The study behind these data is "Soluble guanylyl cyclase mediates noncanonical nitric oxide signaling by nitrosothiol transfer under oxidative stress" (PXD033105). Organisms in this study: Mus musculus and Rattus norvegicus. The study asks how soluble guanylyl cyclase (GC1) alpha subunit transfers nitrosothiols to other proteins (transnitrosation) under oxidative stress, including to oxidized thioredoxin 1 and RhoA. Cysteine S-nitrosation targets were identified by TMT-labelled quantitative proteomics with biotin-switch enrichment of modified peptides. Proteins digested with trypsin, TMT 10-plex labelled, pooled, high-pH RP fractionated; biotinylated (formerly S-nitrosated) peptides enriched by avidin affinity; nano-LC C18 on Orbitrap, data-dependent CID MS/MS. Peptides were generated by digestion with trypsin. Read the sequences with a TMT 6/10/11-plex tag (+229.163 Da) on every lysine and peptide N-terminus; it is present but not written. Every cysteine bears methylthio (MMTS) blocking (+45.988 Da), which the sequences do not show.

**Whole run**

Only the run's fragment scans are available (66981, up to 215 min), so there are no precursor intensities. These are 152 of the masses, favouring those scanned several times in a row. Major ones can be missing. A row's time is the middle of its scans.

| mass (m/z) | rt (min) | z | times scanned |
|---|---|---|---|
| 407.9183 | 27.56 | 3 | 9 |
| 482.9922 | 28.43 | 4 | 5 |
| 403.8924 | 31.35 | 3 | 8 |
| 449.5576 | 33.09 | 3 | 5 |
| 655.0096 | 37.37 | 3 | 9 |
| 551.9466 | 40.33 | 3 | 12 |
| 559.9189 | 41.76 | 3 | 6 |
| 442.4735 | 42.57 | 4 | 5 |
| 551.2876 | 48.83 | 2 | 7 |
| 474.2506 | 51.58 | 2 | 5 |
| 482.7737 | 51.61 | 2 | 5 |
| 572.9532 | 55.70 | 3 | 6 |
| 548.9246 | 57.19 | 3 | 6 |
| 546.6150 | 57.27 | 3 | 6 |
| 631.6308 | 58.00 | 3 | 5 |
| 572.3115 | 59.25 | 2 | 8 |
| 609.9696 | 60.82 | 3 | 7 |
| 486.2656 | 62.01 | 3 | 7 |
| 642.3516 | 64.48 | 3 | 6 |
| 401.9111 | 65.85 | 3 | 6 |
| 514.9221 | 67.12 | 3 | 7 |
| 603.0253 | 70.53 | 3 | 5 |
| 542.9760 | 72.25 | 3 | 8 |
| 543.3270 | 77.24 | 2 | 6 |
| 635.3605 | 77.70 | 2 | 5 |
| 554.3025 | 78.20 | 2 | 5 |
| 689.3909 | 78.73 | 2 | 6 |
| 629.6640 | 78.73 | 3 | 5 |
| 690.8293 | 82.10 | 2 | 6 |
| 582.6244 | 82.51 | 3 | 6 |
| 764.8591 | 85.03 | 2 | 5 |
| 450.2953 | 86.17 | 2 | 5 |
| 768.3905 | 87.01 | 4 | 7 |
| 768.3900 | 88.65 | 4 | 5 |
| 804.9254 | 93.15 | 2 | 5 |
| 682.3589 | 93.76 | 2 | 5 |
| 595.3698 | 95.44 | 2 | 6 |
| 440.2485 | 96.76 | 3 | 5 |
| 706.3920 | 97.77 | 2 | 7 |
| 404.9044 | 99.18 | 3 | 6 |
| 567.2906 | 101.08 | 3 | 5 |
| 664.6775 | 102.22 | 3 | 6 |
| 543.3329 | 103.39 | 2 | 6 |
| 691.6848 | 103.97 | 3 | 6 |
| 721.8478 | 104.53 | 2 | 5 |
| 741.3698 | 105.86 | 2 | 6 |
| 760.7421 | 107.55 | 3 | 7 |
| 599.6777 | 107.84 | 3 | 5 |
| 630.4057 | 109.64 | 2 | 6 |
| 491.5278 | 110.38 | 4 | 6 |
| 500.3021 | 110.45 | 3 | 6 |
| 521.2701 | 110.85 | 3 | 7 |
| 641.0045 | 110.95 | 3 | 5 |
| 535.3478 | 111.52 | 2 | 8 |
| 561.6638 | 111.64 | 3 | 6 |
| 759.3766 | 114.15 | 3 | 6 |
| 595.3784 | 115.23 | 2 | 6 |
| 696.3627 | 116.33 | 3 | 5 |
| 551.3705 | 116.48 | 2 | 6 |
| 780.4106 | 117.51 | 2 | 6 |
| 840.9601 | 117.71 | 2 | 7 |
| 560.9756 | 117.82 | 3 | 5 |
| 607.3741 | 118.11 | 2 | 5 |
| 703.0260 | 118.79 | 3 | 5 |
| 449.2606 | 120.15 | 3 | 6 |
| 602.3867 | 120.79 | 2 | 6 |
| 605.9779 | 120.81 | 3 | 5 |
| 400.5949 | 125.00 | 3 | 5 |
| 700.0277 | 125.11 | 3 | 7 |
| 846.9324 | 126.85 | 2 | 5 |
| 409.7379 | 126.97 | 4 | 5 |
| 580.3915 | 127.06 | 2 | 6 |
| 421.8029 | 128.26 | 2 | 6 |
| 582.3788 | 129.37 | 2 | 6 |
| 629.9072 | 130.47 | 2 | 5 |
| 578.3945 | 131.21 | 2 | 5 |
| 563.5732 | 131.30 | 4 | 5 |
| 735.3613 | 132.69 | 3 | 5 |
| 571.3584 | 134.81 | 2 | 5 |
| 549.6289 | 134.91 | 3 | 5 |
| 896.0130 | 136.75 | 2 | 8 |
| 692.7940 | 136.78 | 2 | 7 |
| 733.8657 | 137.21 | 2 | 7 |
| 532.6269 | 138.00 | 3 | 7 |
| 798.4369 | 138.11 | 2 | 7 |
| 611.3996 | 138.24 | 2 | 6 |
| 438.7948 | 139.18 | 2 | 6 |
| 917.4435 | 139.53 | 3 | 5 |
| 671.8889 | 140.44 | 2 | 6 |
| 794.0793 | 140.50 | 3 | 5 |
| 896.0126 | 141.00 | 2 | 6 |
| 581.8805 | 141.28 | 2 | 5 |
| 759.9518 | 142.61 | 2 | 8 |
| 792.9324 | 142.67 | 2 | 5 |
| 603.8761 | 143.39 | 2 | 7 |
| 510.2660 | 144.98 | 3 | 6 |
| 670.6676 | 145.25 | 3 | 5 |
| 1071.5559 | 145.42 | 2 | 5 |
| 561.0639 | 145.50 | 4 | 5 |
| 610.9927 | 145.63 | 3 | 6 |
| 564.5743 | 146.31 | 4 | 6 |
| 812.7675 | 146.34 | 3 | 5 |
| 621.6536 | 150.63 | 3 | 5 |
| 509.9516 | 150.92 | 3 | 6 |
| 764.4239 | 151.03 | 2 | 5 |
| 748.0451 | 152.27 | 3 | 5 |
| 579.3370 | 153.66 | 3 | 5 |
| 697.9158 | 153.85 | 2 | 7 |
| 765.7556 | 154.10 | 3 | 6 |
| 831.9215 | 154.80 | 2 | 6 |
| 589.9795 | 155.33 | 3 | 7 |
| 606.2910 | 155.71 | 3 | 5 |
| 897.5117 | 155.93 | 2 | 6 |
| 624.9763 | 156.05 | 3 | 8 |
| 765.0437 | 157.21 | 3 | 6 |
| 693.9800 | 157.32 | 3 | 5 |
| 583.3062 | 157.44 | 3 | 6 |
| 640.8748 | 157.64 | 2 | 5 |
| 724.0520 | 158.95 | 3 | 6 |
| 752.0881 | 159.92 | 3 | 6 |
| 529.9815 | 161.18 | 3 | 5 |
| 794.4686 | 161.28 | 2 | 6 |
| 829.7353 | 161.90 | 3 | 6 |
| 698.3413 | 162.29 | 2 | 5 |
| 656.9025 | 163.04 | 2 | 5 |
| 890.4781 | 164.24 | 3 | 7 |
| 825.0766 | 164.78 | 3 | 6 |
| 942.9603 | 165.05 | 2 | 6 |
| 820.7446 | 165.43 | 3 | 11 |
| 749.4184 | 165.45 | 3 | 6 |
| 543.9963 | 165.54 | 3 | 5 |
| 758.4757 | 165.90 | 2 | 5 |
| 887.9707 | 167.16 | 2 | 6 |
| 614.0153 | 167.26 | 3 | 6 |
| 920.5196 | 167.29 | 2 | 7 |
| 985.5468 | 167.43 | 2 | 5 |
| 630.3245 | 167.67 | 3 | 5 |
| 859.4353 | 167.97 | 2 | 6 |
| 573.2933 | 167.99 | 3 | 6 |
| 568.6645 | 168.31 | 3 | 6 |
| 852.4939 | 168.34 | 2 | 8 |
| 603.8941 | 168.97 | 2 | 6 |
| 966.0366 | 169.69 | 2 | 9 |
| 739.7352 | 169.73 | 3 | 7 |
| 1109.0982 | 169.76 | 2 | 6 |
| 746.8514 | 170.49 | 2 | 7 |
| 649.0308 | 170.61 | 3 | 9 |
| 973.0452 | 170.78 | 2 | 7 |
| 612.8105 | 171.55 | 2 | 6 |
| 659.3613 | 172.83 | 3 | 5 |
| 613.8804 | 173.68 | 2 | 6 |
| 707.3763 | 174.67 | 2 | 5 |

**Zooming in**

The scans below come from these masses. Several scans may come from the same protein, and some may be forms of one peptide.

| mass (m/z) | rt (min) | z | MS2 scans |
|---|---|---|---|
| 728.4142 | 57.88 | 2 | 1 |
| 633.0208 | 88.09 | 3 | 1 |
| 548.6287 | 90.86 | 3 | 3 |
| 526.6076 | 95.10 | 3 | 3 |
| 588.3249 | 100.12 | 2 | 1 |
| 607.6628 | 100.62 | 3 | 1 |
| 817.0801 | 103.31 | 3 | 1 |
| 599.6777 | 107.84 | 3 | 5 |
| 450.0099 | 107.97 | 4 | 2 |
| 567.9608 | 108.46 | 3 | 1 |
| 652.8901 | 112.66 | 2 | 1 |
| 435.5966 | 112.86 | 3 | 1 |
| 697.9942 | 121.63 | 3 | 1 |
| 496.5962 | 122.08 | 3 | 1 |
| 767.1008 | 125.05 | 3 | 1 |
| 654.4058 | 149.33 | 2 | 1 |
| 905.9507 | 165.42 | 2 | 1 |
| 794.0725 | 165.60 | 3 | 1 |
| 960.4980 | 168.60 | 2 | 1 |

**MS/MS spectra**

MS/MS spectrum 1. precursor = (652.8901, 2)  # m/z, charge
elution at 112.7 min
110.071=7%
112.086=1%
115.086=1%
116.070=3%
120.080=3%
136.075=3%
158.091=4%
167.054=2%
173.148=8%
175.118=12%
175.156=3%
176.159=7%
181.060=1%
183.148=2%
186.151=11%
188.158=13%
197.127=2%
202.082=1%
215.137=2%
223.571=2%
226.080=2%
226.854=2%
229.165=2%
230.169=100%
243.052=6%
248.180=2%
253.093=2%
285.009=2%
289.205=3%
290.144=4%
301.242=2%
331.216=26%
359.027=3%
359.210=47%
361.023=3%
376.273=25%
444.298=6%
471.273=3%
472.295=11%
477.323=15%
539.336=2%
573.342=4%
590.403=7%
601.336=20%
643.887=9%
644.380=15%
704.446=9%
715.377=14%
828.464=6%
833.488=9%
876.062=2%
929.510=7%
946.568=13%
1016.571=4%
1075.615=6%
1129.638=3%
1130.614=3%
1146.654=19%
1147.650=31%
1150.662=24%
Candidate: EIENLTK
Estimated confidence: 0.99
Protein: Filamin A-interacting protein 1-like (Filip1l, Q6P6L0, Mus musculus)
Peaks accounted for: 376.273: y1; 477.323: y2; 590.403: y3; 704.446: y4; 833.488: y5; 946.568: y6; 359.210: b1; 472.295: b2; 601.336: b3; 715.377: b4; 828.464: b5; 929.510: b6; 331.216: a1; 444.298: a2; 573.342: a3; 643.887: precursor-H2O(2+); 644.380: precursor-NH3(2+); 197.127: internal LT-H2O; 215.137: internal LT; 230.169: cleaved tag

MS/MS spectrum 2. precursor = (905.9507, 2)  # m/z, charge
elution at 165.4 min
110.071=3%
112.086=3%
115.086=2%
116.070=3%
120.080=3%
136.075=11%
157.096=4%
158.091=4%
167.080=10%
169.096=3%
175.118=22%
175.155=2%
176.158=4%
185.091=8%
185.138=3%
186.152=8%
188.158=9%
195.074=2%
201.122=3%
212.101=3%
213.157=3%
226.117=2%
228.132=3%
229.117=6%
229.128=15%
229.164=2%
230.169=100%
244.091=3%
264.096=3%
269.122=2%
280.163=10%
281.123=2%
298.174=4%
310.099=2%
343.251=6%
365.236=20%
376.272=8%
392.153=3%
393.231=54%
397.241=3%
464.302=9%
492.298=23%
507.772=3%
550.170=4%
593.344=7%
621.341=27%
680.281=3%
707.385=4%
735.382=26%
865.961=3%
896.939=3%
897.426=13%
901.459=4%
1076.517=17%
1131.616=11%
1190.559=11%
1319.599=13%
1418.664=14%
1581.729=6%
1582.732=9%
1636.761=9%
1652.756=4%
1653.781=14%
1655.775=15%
Candidate: YVENPSLVLNCER
Estimated confidence: 0.99
Protein: Nuclear pore complex protein Nup155 (Nup155, P37199, Rattus norvegicus)
Peaks accounted for: 175.118: y1; 680.281: y5; 1076.517: y9; 1190.559: y10; 1319.599: y11; 1418.664: y12; 393.231: b1; 492.298: b2; 621.341: b3; 735.382: b4; 1131.616: b8; 158.091: y1-NH3; 550.170: y4-NH3; 901.459: b6-H2O; 365.236: a1; 464.302: a2; 593.344: a3; 707.385: a4; 896.939: precursor-H2O(2+); 157.096: internal PS-CO; 167.080: internal PS-H2O; 185.091: internal PS; 201.122: internal SL; 212.101: internal NP; 213.157: internal LV; 228.132: internal LN; 229.117: internal VE; 244.091: internal EN; 280.163: internal PSL-H2O; 298.174: internal PSL; 397.241: internal PSLV; 112.086: R-NH3 immonium; 136.075: Y immonium; 230.169: cleaved tag

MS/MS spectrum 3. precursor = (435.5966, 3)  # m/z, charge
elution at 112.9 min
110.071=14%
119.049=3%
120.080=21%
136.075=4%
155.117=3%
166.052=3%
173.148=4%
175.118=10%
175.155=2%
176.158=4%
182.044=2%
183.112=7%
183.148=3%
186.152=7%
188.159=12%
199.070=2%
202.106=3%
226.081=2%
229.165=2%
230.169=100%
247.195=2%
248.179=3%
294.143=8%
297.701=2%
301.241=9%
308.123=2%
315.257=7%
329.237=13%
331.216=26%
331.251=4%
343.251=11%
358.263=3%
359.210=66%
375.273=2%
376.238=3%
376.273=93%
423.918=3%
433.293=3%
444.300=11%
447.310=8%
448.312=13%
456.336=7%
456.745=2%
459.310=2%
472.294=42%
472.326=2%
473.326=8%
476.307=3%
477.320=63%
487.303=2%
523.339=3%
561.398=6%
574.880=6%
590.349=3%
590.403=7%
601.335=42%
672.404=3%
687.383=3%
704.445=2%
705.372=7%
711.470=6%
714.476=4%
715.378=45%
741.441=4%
The same neutral mass as scan 1, at another charge and at about the same time. Recurring here: that scan's b1, b2, b3, b4, y1, y2, y3 and y4.
Candidate: EIENLTK
Estimated confidence: 0.98
Protein: Filamin A-interacting protein 1-like (Filip1l, Q6P6L0, Mus musculus)
Peaks accounted for: 376.273: y1; 477.320: y2; 590.403: y3; 704.445: y4; 359.210: b1; 472.294: b2; 601.335: b3; 715.378: b4; 358.263: y1-H2O; 459.310: y2-H2O; 331.216: a1; 444.300: a2; 687.383: a4; 230.169: cleaved tag

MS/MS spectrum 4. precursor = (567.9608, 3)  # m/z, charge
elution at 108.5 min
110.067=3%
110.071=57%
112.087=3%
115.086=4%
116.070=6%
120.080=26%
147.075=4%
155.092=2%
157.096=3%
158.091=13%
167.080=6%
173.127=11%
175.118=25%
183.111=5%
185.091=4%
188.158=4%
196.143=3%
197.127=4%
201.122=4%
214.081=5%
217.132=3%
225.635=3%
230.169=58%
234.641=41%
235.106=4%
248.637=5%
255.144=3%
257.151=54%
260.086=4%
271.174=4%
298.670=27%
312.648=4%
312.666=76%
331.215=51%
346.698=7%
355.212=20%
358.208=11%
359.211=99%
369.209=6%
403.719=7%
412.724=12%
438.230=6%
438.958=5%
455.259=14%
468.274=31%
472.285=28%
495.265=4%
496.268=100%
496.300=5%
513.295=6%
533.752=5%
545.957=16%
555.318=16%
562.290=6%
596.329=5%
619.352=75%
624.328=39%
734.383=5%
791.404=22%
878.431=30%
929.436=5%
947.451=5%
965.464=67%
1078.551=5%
Candidate: EHQISSGDFPSLR
Estimated confidence: 0.99
Protein: EH domain-containing protein 1 (Ehd1, Q641Z6, Rattus norvegicus)
Peaks accounted for: 175.118: y1; 472.285: y4; 619.352: y5; 734.383: y6; 791.404: y7; 878.431: y8; 965.464: y9; 1078.551: y10; 359.211: b1; 496.268: b2; 248.637: b2(2+); 624.328: b3; 312.666: b3(2+); 369.209: b4(2+); 412.724: b5(2+); 158.091: y1-NH3; 271.174: y2-NH3; 358.208: y3-NH3; 455.259: y4-NH3; 947.451: y9-H2O; 403.719: b5-H2O(2+); 533.752: b8-NH3(2+); 331.215: a1; 468.274: a2; 596.329: a3; 562.290: precursor-NH3(3+); 157.096: internal PS-CO; 167.080: internal PS-H2O; 173.127: internal IS-CO; 183.111: internal IS-H2O; 185.091: internal PS; 201.122: internal IS; 260.086: internal SGD; 110.071: H immonium; 112.087: R-NH3 immonium; 120.080: F immonium; 230.169: cleaved tag

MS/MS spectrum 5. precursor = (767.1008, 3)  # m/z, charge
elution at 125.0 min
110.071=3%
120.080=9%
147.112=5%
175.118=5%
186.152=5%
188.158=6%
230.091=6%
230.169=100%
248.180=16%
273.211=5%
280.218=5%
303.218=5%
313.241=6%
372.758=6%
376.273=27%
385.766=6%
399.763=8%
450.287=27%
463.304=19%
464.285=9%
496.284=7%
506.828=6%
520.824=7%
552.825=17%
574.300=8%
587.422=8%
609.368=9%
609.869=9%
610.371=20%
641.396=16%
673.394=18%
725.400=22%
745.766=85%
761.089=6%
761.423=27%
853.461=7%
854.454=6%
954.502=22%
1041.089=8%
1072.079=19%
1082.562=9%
Candidate: KM[Oxidation]QELLQTQDFSK
Estimated confidence: 0.99
Protein: EH domain-containing protein 1 (Ehd1, Q641Z6, Rattus norvegicus)
Peaks accounted for: 376.273: y1; 463.304: y2; 610.371: y3; 725.400: y4; 853.461: y5; 954.502: y6; 1082.562: y7; 587.422: b1; 496.284: b4(2+); 552.825: b5(2+); 609.368: b6(2+); 673.394: b7(2+); 745.766: precursor-CH4SO(3+); 761.089: precursor-H2O(3+); 761.423: precursor-NH3(3+); 120.080: F immonium; 230.169: cleaved tag; 609.869: b6(2+) 13C

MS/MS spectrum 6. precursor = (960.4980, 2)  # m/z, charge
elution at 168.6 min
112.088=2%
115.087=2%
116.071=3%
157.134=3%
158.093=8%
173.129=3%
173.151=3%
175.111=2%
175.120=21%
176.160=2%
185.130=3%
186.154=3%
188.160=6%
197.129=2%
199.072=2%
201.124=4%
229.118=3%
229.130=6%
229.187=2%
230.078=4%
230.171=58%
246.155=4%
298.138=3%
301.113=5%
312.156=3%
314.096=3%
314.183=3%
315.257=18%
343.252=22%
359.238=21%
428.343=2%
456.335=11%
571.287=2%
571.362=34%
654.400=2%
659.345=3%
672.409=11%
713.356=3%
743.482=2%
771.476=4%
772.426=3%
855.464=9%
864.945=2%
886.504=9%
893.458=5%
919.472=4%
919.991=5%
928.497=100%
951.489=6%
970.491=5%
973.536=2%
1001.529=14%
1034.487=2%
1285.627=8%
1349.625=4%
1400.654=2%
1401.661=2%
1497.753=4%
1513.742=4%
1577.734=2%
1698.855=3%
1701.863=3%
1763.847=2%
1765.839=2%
Candidate: LLDTVDDM[Oxidation]LANDIAR
Estimated confidence: 0.99
Protein: EH domain-containing protein 1 (Ehd1, Q641Z6, Rattus norvegicus)
Peaks accounted for: 175.120: y1; 246.155: y2; 359.238: y3; 659.345: y6; 772.426: y7; 1034.487: y9; 1349.625: y12; 1577.734: y14; 343.252: b1; 456.335: b2; 571.362: b3; 672.409: b4; 771.476: b5; 886.504: b6; 1001.529: b7; 158.093: y1-NH3; 229.130: y2-NH3; 855.464: y8-CH4SO; 970.491: y9-CH4SO; 1285.627: y12-CH4SO; 1400.654: y13-CH4SO; 1513.742: y14-CH4SO; 654.400: b4-H2O; 1497.753: b12-CH4SO; 315.257: a1; 428.343: a2; 743.482: a5; 973.536: a7; 928.497: precursor-CH4SO(2+); 951.489: precursor-H2O(2+); 173.129: internal TV-CO; 201.124: internal TV; 229.118: internal LD; 230.078: internal ND; 301.113: internal AND; 112.088: R-NH3 immonium; 230.171: cleaved tag; 1401.661: y13-CH4SO 13C

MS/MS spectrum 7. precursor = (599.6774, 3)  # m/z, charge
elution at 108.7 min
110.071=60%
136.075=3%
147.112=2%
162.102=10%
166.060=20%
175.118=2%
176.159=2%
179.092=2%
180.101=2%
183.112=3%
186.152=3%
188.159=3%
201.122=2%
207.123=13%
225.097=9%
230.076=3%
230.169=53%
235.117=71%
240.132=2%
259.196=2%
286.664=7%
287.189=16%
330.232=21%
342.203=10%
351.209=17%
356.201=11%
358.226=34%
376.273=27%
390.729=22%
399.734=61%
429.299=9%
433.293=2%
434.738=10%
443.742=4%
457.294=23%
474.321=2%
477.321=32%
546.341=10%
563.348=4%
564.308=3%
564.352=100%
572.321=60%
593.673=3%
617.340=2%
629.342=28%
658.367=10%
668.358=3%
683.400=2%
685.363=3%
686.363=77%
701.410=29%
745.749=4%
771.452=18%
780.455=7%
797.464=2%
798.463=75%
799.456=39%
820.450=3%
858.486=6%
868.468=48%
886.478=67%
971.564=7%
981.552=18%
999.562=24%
Candidate: GAVDGGLSIPHSTK
Estimated confidence: 0.99
Protein: Large ribosomal subunit protein uL18 (Rpl5, P09895, Rattus norvegicus)
Peaks accounted for: 376.273: y1; 477.321: y2; 564.352: y3; 701.410: y4; 351.209: y4(2+); 798.463: y5; 399.734: y5(2+); 287.189: b1; 358.226: b2; 457.294: b3; 572.321: b4; 629.342: b5; 686.363: b6; 886.478: b8; 999.562: b9; 617.340: b11(2+); 546.341: y3-H2O; 683.400: y4-H2O; 342.203: y4-H2O(2+); 780.455: y5-H2O; 390.729: y5-H2O(2+); 668.358: b6-H2O; 868.468: b8-H2O; 981.552: b9-H2O; 259.196: a1; 330.232: a2; 429.299: a3; 658.367: a6; 858.486: a8; 971.564: a9; 593.673: precursor-H2O(3+); 183.112: internal LS-H2O; 201.122: internal LS; 207.123: internal PH-CO; 225.097: internal HS; 230.076: internal DGG; 235.117: internal PH; 110.071: H immonium; 230.169: cleaved tag

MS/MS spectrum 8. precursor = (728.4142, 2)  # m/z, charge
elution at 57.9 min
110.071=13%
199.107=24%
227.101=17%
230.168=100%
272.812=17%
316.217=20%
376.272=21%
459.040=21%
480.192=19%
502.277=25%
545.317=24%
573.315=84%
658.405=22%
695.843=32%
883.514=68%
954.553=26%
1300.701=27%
Candidate: GSQAPQGGPAK
Estimated confidence: 0.90
Protein: Calcium/calmodulin-dependent protein kinase kinase 1 (Camkk1, P97756, Rattus norvegicus)
Peaks accounted for: 376.272: y1; 658.405: y5; 883.514: y7; 954.553: y8; 502.277: b3; 573.315: b4; 545.317: a4; 230.168: cleaved tag

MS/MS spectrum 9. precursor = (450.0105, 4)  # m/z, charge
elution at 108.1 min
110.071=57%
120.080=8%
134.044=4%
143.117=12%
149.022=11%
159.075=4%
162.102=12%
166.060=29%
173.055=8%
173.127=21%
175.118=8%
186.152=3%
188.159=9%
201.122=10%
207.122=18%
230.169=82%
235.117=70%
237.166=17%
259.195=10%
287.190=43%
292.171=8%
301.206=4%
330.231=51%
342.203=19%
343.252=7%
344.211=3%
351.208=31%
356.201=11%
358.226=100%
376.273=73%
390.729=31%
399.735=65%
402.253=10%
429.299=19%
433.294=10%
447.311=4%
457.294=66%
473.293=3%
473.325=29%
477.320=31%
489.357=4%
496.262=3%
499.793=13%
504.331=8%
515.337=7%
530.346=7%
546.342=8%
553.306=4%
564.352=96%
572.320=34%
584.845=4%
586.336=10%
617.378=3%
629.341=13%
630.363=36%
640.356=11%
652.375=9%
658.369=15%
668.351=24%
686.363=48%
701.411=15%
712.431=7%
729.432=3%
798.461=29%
The same neutral mass as scan 7, at another charge. The peaks in common include that scan's b6, y1, y2, y3, y4, y4(2+), y5 and y5(2+).
Candidate: GAVDGGLSIPHSTK
Estimated confidence: 0.99
Protein: Large ribosomal subunit protein uL18 (Rpl5, P09895, Rattus norvegicus)
Peaks accounted for: 376.273: y1; 477.320: y2; 564.352: y3; 701.411: y4; 351.208: y4(2+); 798.461: y5; 399.735: y5(2+); 499.793: y7(2+); 584.845: y9(2+); 287.190: b1; 358.226: b2; 457.294: b3; 572.320: b4; 629.341: b5; 686.363: b6; 546.342: y3-H2O; 342.203: y4-H2O(2+); 390.729: y5-H2O(2+); 668.351: b6-H2O; 259.195: a1; 330.231: a2; 429.299: a3; 658.369: a6; 173.055: internal DG; 173.127: internal LS-CO; 201.122: internal LS; 207.122: internal PH-CO; 235.117: internal PH; 110.071: H immonium; 230.169: cleaved tag

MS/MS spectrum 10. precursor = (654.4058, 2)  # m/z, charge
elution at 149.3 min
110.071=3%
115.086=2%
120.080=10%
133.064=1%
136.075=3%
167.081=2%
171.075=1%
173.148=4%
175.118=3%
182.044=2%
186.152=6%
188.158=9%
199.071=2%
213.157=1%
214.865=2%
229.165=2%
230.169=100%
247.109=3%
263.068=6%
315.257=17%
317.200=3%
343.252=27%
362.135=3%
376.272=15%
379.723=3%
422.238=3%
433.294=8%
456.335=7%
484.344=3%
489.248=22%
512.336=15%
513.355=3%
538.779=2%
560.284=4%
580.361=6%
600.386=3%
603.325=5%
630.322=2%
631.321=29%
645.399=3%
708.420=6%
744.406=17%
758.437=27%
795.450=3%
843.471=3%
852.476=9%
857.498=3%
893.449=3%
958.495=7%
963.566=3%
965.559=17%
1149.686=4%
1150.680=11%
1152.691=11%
Candidate: ILGSGAFGK
Estimated confidence: 0.99
Protein: Platelet-derived growth factor receptor alpha (Pdgfra, P20786, Rattus norvegicus)
Peaks accounted for: 376.272: y1; 433.294: y2; 580.361: y3; 708.420: y5; 795.450: y6; 852.476: y7; 965.559: y8; 343.252: b1; 456.335: b2; 513.355: b3; 600.386: b4; 857.498: b7-H2O; 315.257: a1; 645.399: precursor-H2O(2+); 120.080: F immonium; 230.169: cleaved tag

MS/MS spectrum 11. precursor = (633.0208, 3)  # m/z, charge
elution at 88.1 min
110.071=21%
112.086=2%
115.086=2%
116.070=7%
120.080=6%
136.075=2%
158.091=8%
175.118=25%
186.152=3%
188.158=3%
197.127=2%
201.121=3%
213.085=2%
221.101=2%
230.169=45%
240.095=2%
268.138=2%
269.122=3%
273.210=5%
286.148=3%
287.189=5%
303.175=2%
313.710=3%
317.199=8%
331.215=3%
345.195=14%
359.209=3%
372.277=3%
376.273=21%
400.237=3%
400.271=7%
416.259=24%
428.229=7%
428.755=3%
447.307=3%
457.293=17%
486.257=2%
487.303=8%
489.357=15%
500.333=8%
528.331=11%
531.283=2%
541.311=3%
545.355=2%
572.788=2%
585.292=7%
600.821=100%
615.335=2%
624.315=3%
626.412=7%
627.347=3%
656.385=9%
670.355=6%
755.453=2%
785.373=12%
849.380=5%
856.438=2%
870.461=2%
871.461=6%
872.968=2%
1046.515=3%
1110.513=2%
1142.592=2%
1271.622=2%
Candidate: GLGAQEQGATEHIK
Estimated confidence: 0.99
Protein: PIN2/TERF1-interacting telomerase inhibitor 1 (Pinx1, A4L691, Rattus norvegicus)
Peaks accounted for: 376.273: y1; 489.357: y2; 626.412: y3; 313.710: y3(2+); 755.453: y4; 428.755: y5(2+); 287.189: b1; 400.271: b2; 457.293: b3; 528.331: b4; 656.385: b5; 1142.592: b10; 1271.622: b11; 372.277: a2; 500.333: a4; 627.347: precursor-NH3(3+); 110.071: H immonium; 230.169: cleaved tag

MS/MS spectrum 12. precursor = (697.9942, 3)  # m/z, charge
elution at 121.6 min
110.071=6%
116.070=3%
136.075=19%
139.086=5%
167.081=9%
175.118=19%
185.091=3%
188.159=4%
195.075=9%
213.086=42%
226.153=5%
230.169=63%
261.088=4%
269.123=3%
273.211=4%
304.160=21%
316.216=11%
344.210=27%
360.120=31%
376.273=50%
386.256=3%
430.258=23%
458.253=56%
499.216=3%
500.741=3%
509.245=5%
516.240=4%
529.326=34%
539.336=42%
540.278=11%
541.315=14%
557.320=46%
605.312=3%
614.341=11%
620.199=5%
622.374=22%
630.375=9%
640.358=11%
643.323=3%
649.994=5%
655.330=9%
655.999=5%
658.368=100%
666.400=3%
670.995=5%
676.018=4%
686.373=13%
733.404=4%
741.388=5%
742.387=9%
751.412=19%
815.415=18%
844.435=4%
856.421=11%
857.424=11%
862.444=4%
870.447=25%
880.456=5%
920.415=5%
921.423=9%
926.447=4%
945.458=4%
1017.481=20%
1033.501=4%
Candidate: NNVTPDM[Oxidation]MEEM[Oxidation]YK
Estimated confidence: 0.99
Protein: Large ribosomal subunit protein uL18 (Rpl5, P09895, Rattus norvegicus)
Peaks accounted for: 376.273: y1; 539.336: y2; 686.373: y3; 815.415: y4; 344.210: b1; 458.253: b2; 557.320: b3; 658.368: b4; 870.447: b6; 1017.481: b7; 622.374: y3-CH4SO; 751.412: y4-CH4SO; 880.456: y5-CH4SO; 926.447: y5-H2O; 640.358: b4-H2O; 316.216: a1; 430.258: a2; 529.326: a3; 630.375: a4; 185.091: internal PD-CO; 213.086: internal PD; 261.088: internal ME; 360.120: internal PDM[Oxidation]; 620.199: internal PDM[Oxidation]ME; 136.075: Y immonium; 230.169: cleaved tag

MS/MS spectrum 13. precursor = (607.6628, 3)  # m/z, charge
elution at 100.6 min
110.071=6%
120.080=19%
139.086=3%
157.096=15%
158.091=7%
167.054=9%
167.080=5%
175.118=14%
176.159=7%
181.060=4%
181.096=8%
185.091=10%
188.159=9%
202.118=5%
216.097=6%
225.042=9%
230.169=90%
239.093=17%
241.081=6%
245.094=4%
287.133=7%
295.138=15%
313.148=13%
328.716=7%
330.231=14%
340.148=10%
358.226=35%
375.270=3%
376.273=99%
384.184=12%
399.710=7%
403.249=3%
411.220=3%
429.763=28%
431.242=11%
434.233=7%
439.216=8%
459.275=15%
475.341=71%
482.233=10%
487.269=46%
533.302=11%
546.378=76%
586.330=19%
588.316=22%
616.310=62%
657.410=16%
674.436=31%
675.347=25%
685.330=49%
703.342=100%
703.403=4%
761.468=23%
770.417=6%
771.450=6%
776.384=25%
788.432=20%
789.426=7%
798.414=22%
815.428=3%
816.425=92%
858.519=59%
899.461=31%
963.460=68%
Candidate: QEESLM[Oxidation]PSQAVK
Estimated confidence: 0.99
Protein: EH domain-containing protein 1 (Ehd1, Q641Z6, Rattus norvegicus)
Peaks accounted for: 376.273: y1; 475.341: y2; 546.378: y3; 674.436: y4; 761.468: y5; 858.519: y6; 429.763: y6(2+); 358.226: b1; 487.269: b2; 616.310: b3; 703.342: b4; 816.425: b5; 963.460: b6; 657.410: y4-NH3; 685.330: b4-H2O; 798.414: b5-H2O; 899.461: b6-CH4SO; 330.231: a1; 459.275: a2; 588.316: a3; 675.347: a4; 788.432: a5; 586.330: precursor-CH4SO(3+); 157.096: internal PS-CO; 167.080: internal PS-H2O; 185.091: internal PS; 216.097: internal SQ; 245.094: internal M[Oxidation]P; 287.133: internal SQA; 295.138: internal PSQ-H2O; 313.148: internal PSQ; 384.184: internal PSQA; 230.169: cleaved tag

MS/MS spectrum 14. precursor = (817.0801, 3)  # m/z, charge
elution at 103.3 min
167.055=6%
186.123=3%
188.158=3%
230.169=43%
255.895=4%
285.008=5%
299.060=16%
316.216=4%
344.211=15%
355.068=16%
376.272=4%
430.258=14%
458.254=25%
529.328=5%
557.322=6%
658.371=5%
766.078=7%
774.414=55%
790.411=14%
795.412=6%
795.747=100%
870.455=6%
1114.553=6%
Candidate: NNVTPDMM[Oxidation]EEM[Oxidation]YKK
Estimated confidence: 0.35
Other possibilities: NNVTPDM[Oxidation]MEEM[Oxidation]YKK (0.30); NNVTPDM[Oxidation]M[Oxidation]EEMYKK (0.25)
Protein: Large ribosomal subunit protein uL18 (Rpl5, P09895, Rattus norvegicus)
Fragments explained for the leading candidate: 376.272: y1; 790.411: y8(2+); 344.211: b1; 458.254: b2; 557.322: b3; 658.371: b4; 870.455: b6; 316.216: a1; 430.258: a2; 529.328: a3; 795.747: precursor-CH4SO(3+); 230.169: cleaved tag

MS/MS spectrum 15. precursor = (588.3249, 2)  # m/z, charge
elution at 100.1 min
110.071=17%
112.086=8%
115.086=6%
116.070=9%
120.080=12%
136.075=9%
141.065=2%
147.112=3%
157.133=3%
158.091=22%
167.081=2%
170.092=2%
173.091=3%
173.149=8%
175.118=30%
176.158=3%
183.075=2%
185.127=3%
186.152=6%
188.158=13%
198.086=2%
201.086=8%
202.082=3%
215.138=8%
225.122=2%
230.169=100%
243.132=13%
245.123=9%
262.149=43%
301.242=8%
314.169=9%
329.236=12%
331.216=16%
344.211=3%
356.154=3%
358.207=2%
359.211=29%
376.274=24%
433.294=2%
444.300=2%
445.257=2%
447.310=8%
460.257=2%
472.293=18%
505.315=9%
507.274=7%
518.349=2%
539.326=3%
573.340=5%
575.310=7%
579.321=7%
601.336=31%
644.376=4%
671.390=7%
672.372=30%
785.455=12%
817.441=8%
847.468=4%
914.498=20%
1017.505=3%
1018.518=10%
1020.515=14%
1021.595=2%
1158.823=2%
Candidate: ELEAIESR
Estimated confidence: 0.99
Protein: Filamin A-interacting protein 1-like (Filip1l, Q6P6L0, Mus musculus)
Peaks accounted for: 175.118: y1; 262.149: y2; 575.310: y5; 817.441: y7; 359.211: b1; 472.293: b2; 601.336: b3; 672.372: b4; 785.455: b5; 914.498: b6; 158.091: y1-NH3; 245.123: y2-NH3; 331.216: a1; 444.300: a2; 573.340: a3; 644.376: a4; 579.321: precursor-H2O(2+); 157.133: internal AI-CO; 173.091: internal EA-CO; 183.075: internal EA-H2O; 185.127: internal AI; 201.086: internal EA; 215.138: internal LE-CO; 225.122: internal LE-H2O; 243.132: internal LE; 314.169: internal LEA; 112.086: R-NH3 immonium; 230.169: cleaved tag

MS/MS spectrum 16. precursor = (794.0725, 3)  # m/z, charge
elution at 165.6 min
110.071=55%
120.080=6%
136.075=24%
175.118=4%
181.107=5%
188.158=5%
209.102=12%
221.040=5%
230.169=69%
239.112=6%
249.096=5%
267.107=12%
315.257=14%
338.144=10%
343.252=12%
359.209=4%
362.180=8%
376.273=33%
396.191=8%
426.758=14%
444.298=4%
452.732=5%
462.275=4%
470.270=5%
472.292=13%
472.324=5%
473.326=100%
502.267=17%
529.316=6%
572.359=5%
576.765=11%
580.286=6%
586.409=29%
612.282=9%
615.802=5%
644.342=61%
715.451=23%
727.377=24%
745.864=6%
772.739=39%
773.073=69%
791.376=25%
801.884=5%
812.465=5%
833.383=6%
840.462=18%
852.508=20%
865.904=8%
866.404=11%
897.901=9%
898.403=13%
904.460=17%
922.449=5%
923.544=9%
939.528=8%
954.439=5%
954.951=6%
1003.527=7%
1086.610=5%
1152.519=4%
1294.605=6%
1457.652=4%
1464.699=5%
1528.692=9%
Candidate: IEGDM[Oxidation]IVCAAYAHELPK
Estimated confidence: 0.99
Protein: Large ribosomal subunit protein uL18 (Rpl5, P09895, Rattus norvegicus)
Peaks accounted for: 376.273: y1; 473.326: y2; 586.409: y3; 715.451: y4; 852.508: y5; 426.758: y5(2+); 923.544: y6; 462.275: y6(2+); 1086.610: y7; 954.951: y15(2+); 343.252: b1; 472.292: b2; 529.316: b3; 644.342: b4; 791.376: b5; 904.460: b6; 1003.527: b7; 1152.519: b8; 1294.605: b10; 1457.652: b11; 1528.692: b12; 833.383: b13(2+); 897.901: b14(2+); 954.439: b15(2+); 727.377: b5-CH4SO; 840.462: b6-CH4SO; 939.528: b7-CH4SO; 1464.699: b12-CH4SO; 315.257: a1; 444.298: a2; 772.739: precursor-CH4SO(3+); 181.107: internal AH-CO; 209.102: internal AH; 221.040: internal CA; 239.112: internal HE-CO; 249.096: internal HE-H2O; 267.107: internal HE; 338.144: internal AHE; 110.071: H immonium; 136.075: Y immonium; 230.169: cleaved tag; 773.073: precursor-CH4SO(3+) 13C; 898.403: b14(2+) 13C

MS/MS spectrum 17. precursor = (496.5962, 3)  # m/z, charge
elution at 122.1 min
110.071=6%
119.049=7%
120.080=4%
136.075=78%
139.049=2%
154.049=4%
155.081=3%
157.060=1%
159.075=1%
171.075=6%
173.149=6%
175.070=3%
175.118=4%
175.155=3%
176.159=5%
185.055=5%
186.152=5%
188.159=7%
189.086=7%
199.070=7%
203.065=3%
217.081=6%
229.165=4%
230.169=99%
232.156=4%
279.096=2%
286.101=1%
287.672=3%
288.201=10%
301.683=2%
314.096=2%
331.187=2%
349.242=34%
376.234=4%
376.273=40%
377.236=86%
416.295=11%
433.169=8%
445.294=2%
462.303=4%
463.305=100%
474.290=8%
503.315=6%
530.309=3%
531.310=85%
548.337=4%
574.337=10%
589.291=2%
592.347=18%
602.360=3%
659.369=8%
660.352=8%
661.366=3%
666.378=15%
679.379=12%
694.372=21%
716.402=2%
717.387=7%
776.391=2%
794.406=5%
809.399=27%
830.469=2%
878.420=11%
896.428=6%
Candidate: FPGYDSESK
Estimated confidence: 0.99
Protein: Large ribosomal subunit protein uL18 (Rpl5, P09895, Rattus norvegicus)
Peaks accounted for: 376.273: y1; 463.305: y2; 232.156: y2(2+); 592.347: y3; 679.379: y4; 794.406: y5; 377.236: b1; 474.290: b2; 531.310: b3; 694.372: b4; 809.399: b5; 896.428: b6; 445.294: y2-H2O; 574.337: y3-H2O; 287.672: y3-H2O(2+); 661.366: y4-H2O; 331.187: y4-H2O(2+); 776.391: y5-H2O; 878.420: b6-H2O; 349.242: a1; 503.315: a3; 666.378: a4; 155.081: internal PG; 175.070: internal DS-CO; 185.055: internal DS-H2O; 189.086: internal SE-CO; 199.070: internal SE-H2O; 203.065: internal DS; 217.081: internal SE; 279.096: internal YD; 433.169: internal PGYD; 120.080: F immonium; 136.075: Y immonium; 230.169: cleaved tag

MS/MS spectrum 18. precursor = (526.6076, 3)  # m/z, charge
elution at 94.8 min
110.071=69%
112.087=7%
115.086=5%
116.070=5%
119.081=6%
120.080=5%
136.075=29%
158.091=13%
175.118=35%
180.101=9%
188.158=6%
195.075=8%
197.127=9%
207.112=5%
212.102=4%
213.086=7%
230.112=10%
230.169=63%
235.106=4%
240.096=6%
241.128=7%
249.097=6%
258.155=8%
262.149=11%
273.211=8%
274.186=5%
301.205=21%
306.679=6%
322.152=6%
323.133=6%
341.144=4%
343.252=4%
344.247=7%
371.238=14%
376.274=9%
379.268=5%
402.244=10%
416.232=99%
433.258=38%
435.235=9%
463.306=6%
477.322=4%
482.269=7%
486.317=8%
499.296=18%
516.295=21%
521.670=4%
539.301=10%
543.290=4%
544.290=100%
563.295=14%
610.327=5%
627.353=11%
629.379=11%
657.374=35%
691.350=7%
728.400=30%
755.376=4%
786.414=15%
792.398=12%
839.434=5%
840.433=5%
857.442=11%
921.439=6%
Candidate: ADQIETQQLM[Oxidation]R
Estimated confidence: 0.99
Protein: EH domain-containing protein 1 (Ehd1, Q641Z6, Rattus norvegicus) (or a close relative)
Peaks accounted for: 175.118: y1; 322.152: y2; 435.235: y3; 563.295: y4; 691.350: y5; 792.398: y6; 921.439: y7; 301.205: b1; 416.232: b2; 544.290: b3; 657.374: b4; 786.414: b5; 158.091: y1-NH3; 258.155: y2-CH4SO; 371.238: y3-CH4SO; 499.296: y4-CH4SO; 627.353: y5-CH4SO; 728.400: y6-CH4SO; 857.442: y7-CH4SO; 273.211: a1; 516.295: a3; 629.379: a4; 212.102: internal TQ-H2O; 230.112: internal TQ; 112.087: R-NH3 immonium; 230.169: cleaved tag

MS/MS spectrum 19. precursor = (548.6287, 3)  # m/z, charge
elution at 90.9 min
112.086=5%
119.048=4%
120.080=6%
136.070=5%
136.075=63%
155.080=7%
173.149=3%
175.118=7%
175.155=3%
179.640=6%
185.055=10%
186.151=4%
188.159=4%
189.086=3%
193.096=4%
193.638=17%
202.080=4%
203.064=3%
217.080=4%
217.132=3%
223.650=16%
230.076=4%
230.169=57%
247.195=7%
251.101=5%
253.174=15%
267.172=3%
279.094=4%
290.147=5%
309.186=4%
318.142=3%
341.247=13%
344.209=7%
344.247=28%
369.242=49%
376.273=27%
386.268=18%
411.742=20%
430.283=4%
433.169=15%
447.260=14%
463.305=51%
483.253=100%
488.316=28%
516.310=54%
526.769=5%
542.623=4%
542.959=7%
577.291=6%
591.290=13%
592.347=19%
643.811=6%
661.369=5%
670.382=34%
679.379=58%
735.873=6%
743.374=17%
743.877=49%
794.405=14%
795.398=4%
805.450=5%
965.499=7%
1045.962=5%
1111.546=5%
Relative to scan 17, the neutral mass is about 156.10 Da heavier. Shared peaks include scan 17's y1, y2, y3, y4 and y5. Shifted by that mass: that scan's b5 to 965.499 (b6 here).
Candidate: RFPGYDSESK
Estimated confidence: 0.99
Protein: Large ribosomal subunit protein uL18 (Rpl5, P09895, Rattus norvegicus)
Peaks accounted for: 376.273: y1; 463.305: y2; 592.347: y3; 679.379: y4; 794.405: y5; 1111.546: y8; 386.268: b1; 193.638: b1(2+); 267.172: b2(2+); 344.209: b4(2+); 965.499: b6; 483.253: b6(2+); 526.769: b7(2+); 591.290: b8(2+); 661.369: y4-H2O; 516.310: b2-NH3; 670.382: b4-NH3; 542.623: precursor-H2O(3+); 155.080: internal PG; 185.055: internal DS-H2O; 189.086: internal SE-CO; 203.064: internal DS; 217.080: internal SE; 251.101: internal YD-CO; 279.094: internal YD; 318.142: internal PGY; 433.169: internal PGYD; 112.086: R-NH3 immonium; 120.080: F immonium; 136.075: Y immonium; 230.169: cleaved tag; 542.959: precursor-H2O(3+) 13C

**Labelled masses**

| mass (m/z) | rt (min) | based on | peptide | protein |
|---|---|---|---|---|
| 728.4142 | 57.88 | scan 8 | GSQAPQGGPAK | Camkk1 |
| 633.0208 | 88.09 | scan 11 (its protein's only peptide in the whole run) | GLGAQEQGATEHIK | Pinx1 (rests on one peptide) |
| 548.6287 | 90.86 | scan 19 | RFPGYDSESK | Rpl5 |
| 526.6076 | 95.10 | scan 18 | ADQIETQQLM[Oxidation]R | Ehd1 (or a close relative) |
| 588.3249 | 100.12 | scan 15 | ELEAIESR | Filip1l |
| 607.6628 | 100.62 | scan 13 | QEESLM[Oxidation]PSQAVK | Ehd1 |
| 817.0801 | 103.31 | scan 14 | NNVTPDMM[Oxidation]EEM[Oxidation]YKK (site uncertain) | Rpl5 |
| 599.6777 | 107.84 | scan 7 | GAVDGGLSIPHSTK | Rpl5 |
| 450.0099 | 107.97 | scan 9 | GAVDGGLSIPHSTK | Rpl5 |
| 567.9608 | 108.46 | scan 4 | EHQISSGDFPSLR | Ehd1 |
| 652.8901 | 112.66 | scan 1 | EIENLTK | Filip1l |
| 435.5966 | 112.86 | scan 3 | EIENLTK | Filip1l |
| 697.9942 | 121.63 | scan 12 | NNVTPDM[Oxidation]MEEM[Oxidation]YK | Rpl5 |
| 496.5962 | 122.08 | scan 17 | FPGYDSESK | Rpl5 |
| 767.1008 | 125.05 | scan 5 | KM[Oxidation]QELLQTQDFSK | Ehd1 |
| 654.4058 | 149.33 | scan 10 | ILGSGAFGK | Pdgfra |
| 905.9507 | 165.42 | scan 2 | YVENPSLVLNCER | Nup155 |
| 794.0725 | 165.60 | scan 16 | IEGDM[Oxidation]IVCAAYAHELPK | Rpl5 |
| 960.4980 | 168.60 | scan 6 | LLDTVDDM[Oxidation]LANDIAR | Ehd1 |

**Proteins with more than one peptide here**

- Scans 1, 3 and 15: 2 peptides of Filamin A-interacting protein 1-like (Filip1l, Q6P6L0, Mus musculus). These scans cover residues 469-476 and 761-767 of its 1131 residues.
- Scans 4, 5, 6, 13 and 18: 5 peptides of EH domain-containing protein 1 (Ehd1, Q641Z6, Rattus norvegicus). These scans cover residues 221-231, 345-370, 378-392 and 399-410 of its 534 residues. 1 of the peptides could also come from a close relative.
- Scans 7, 9, 12, 14, 16, 17 and 19: 6 peptides of Large ribosomal subunit protein uL18 (Rpl5, P09895, Rattus norvegicus). These scans cover residues 69-85, 165-188 and 229-242 of its 297 residues.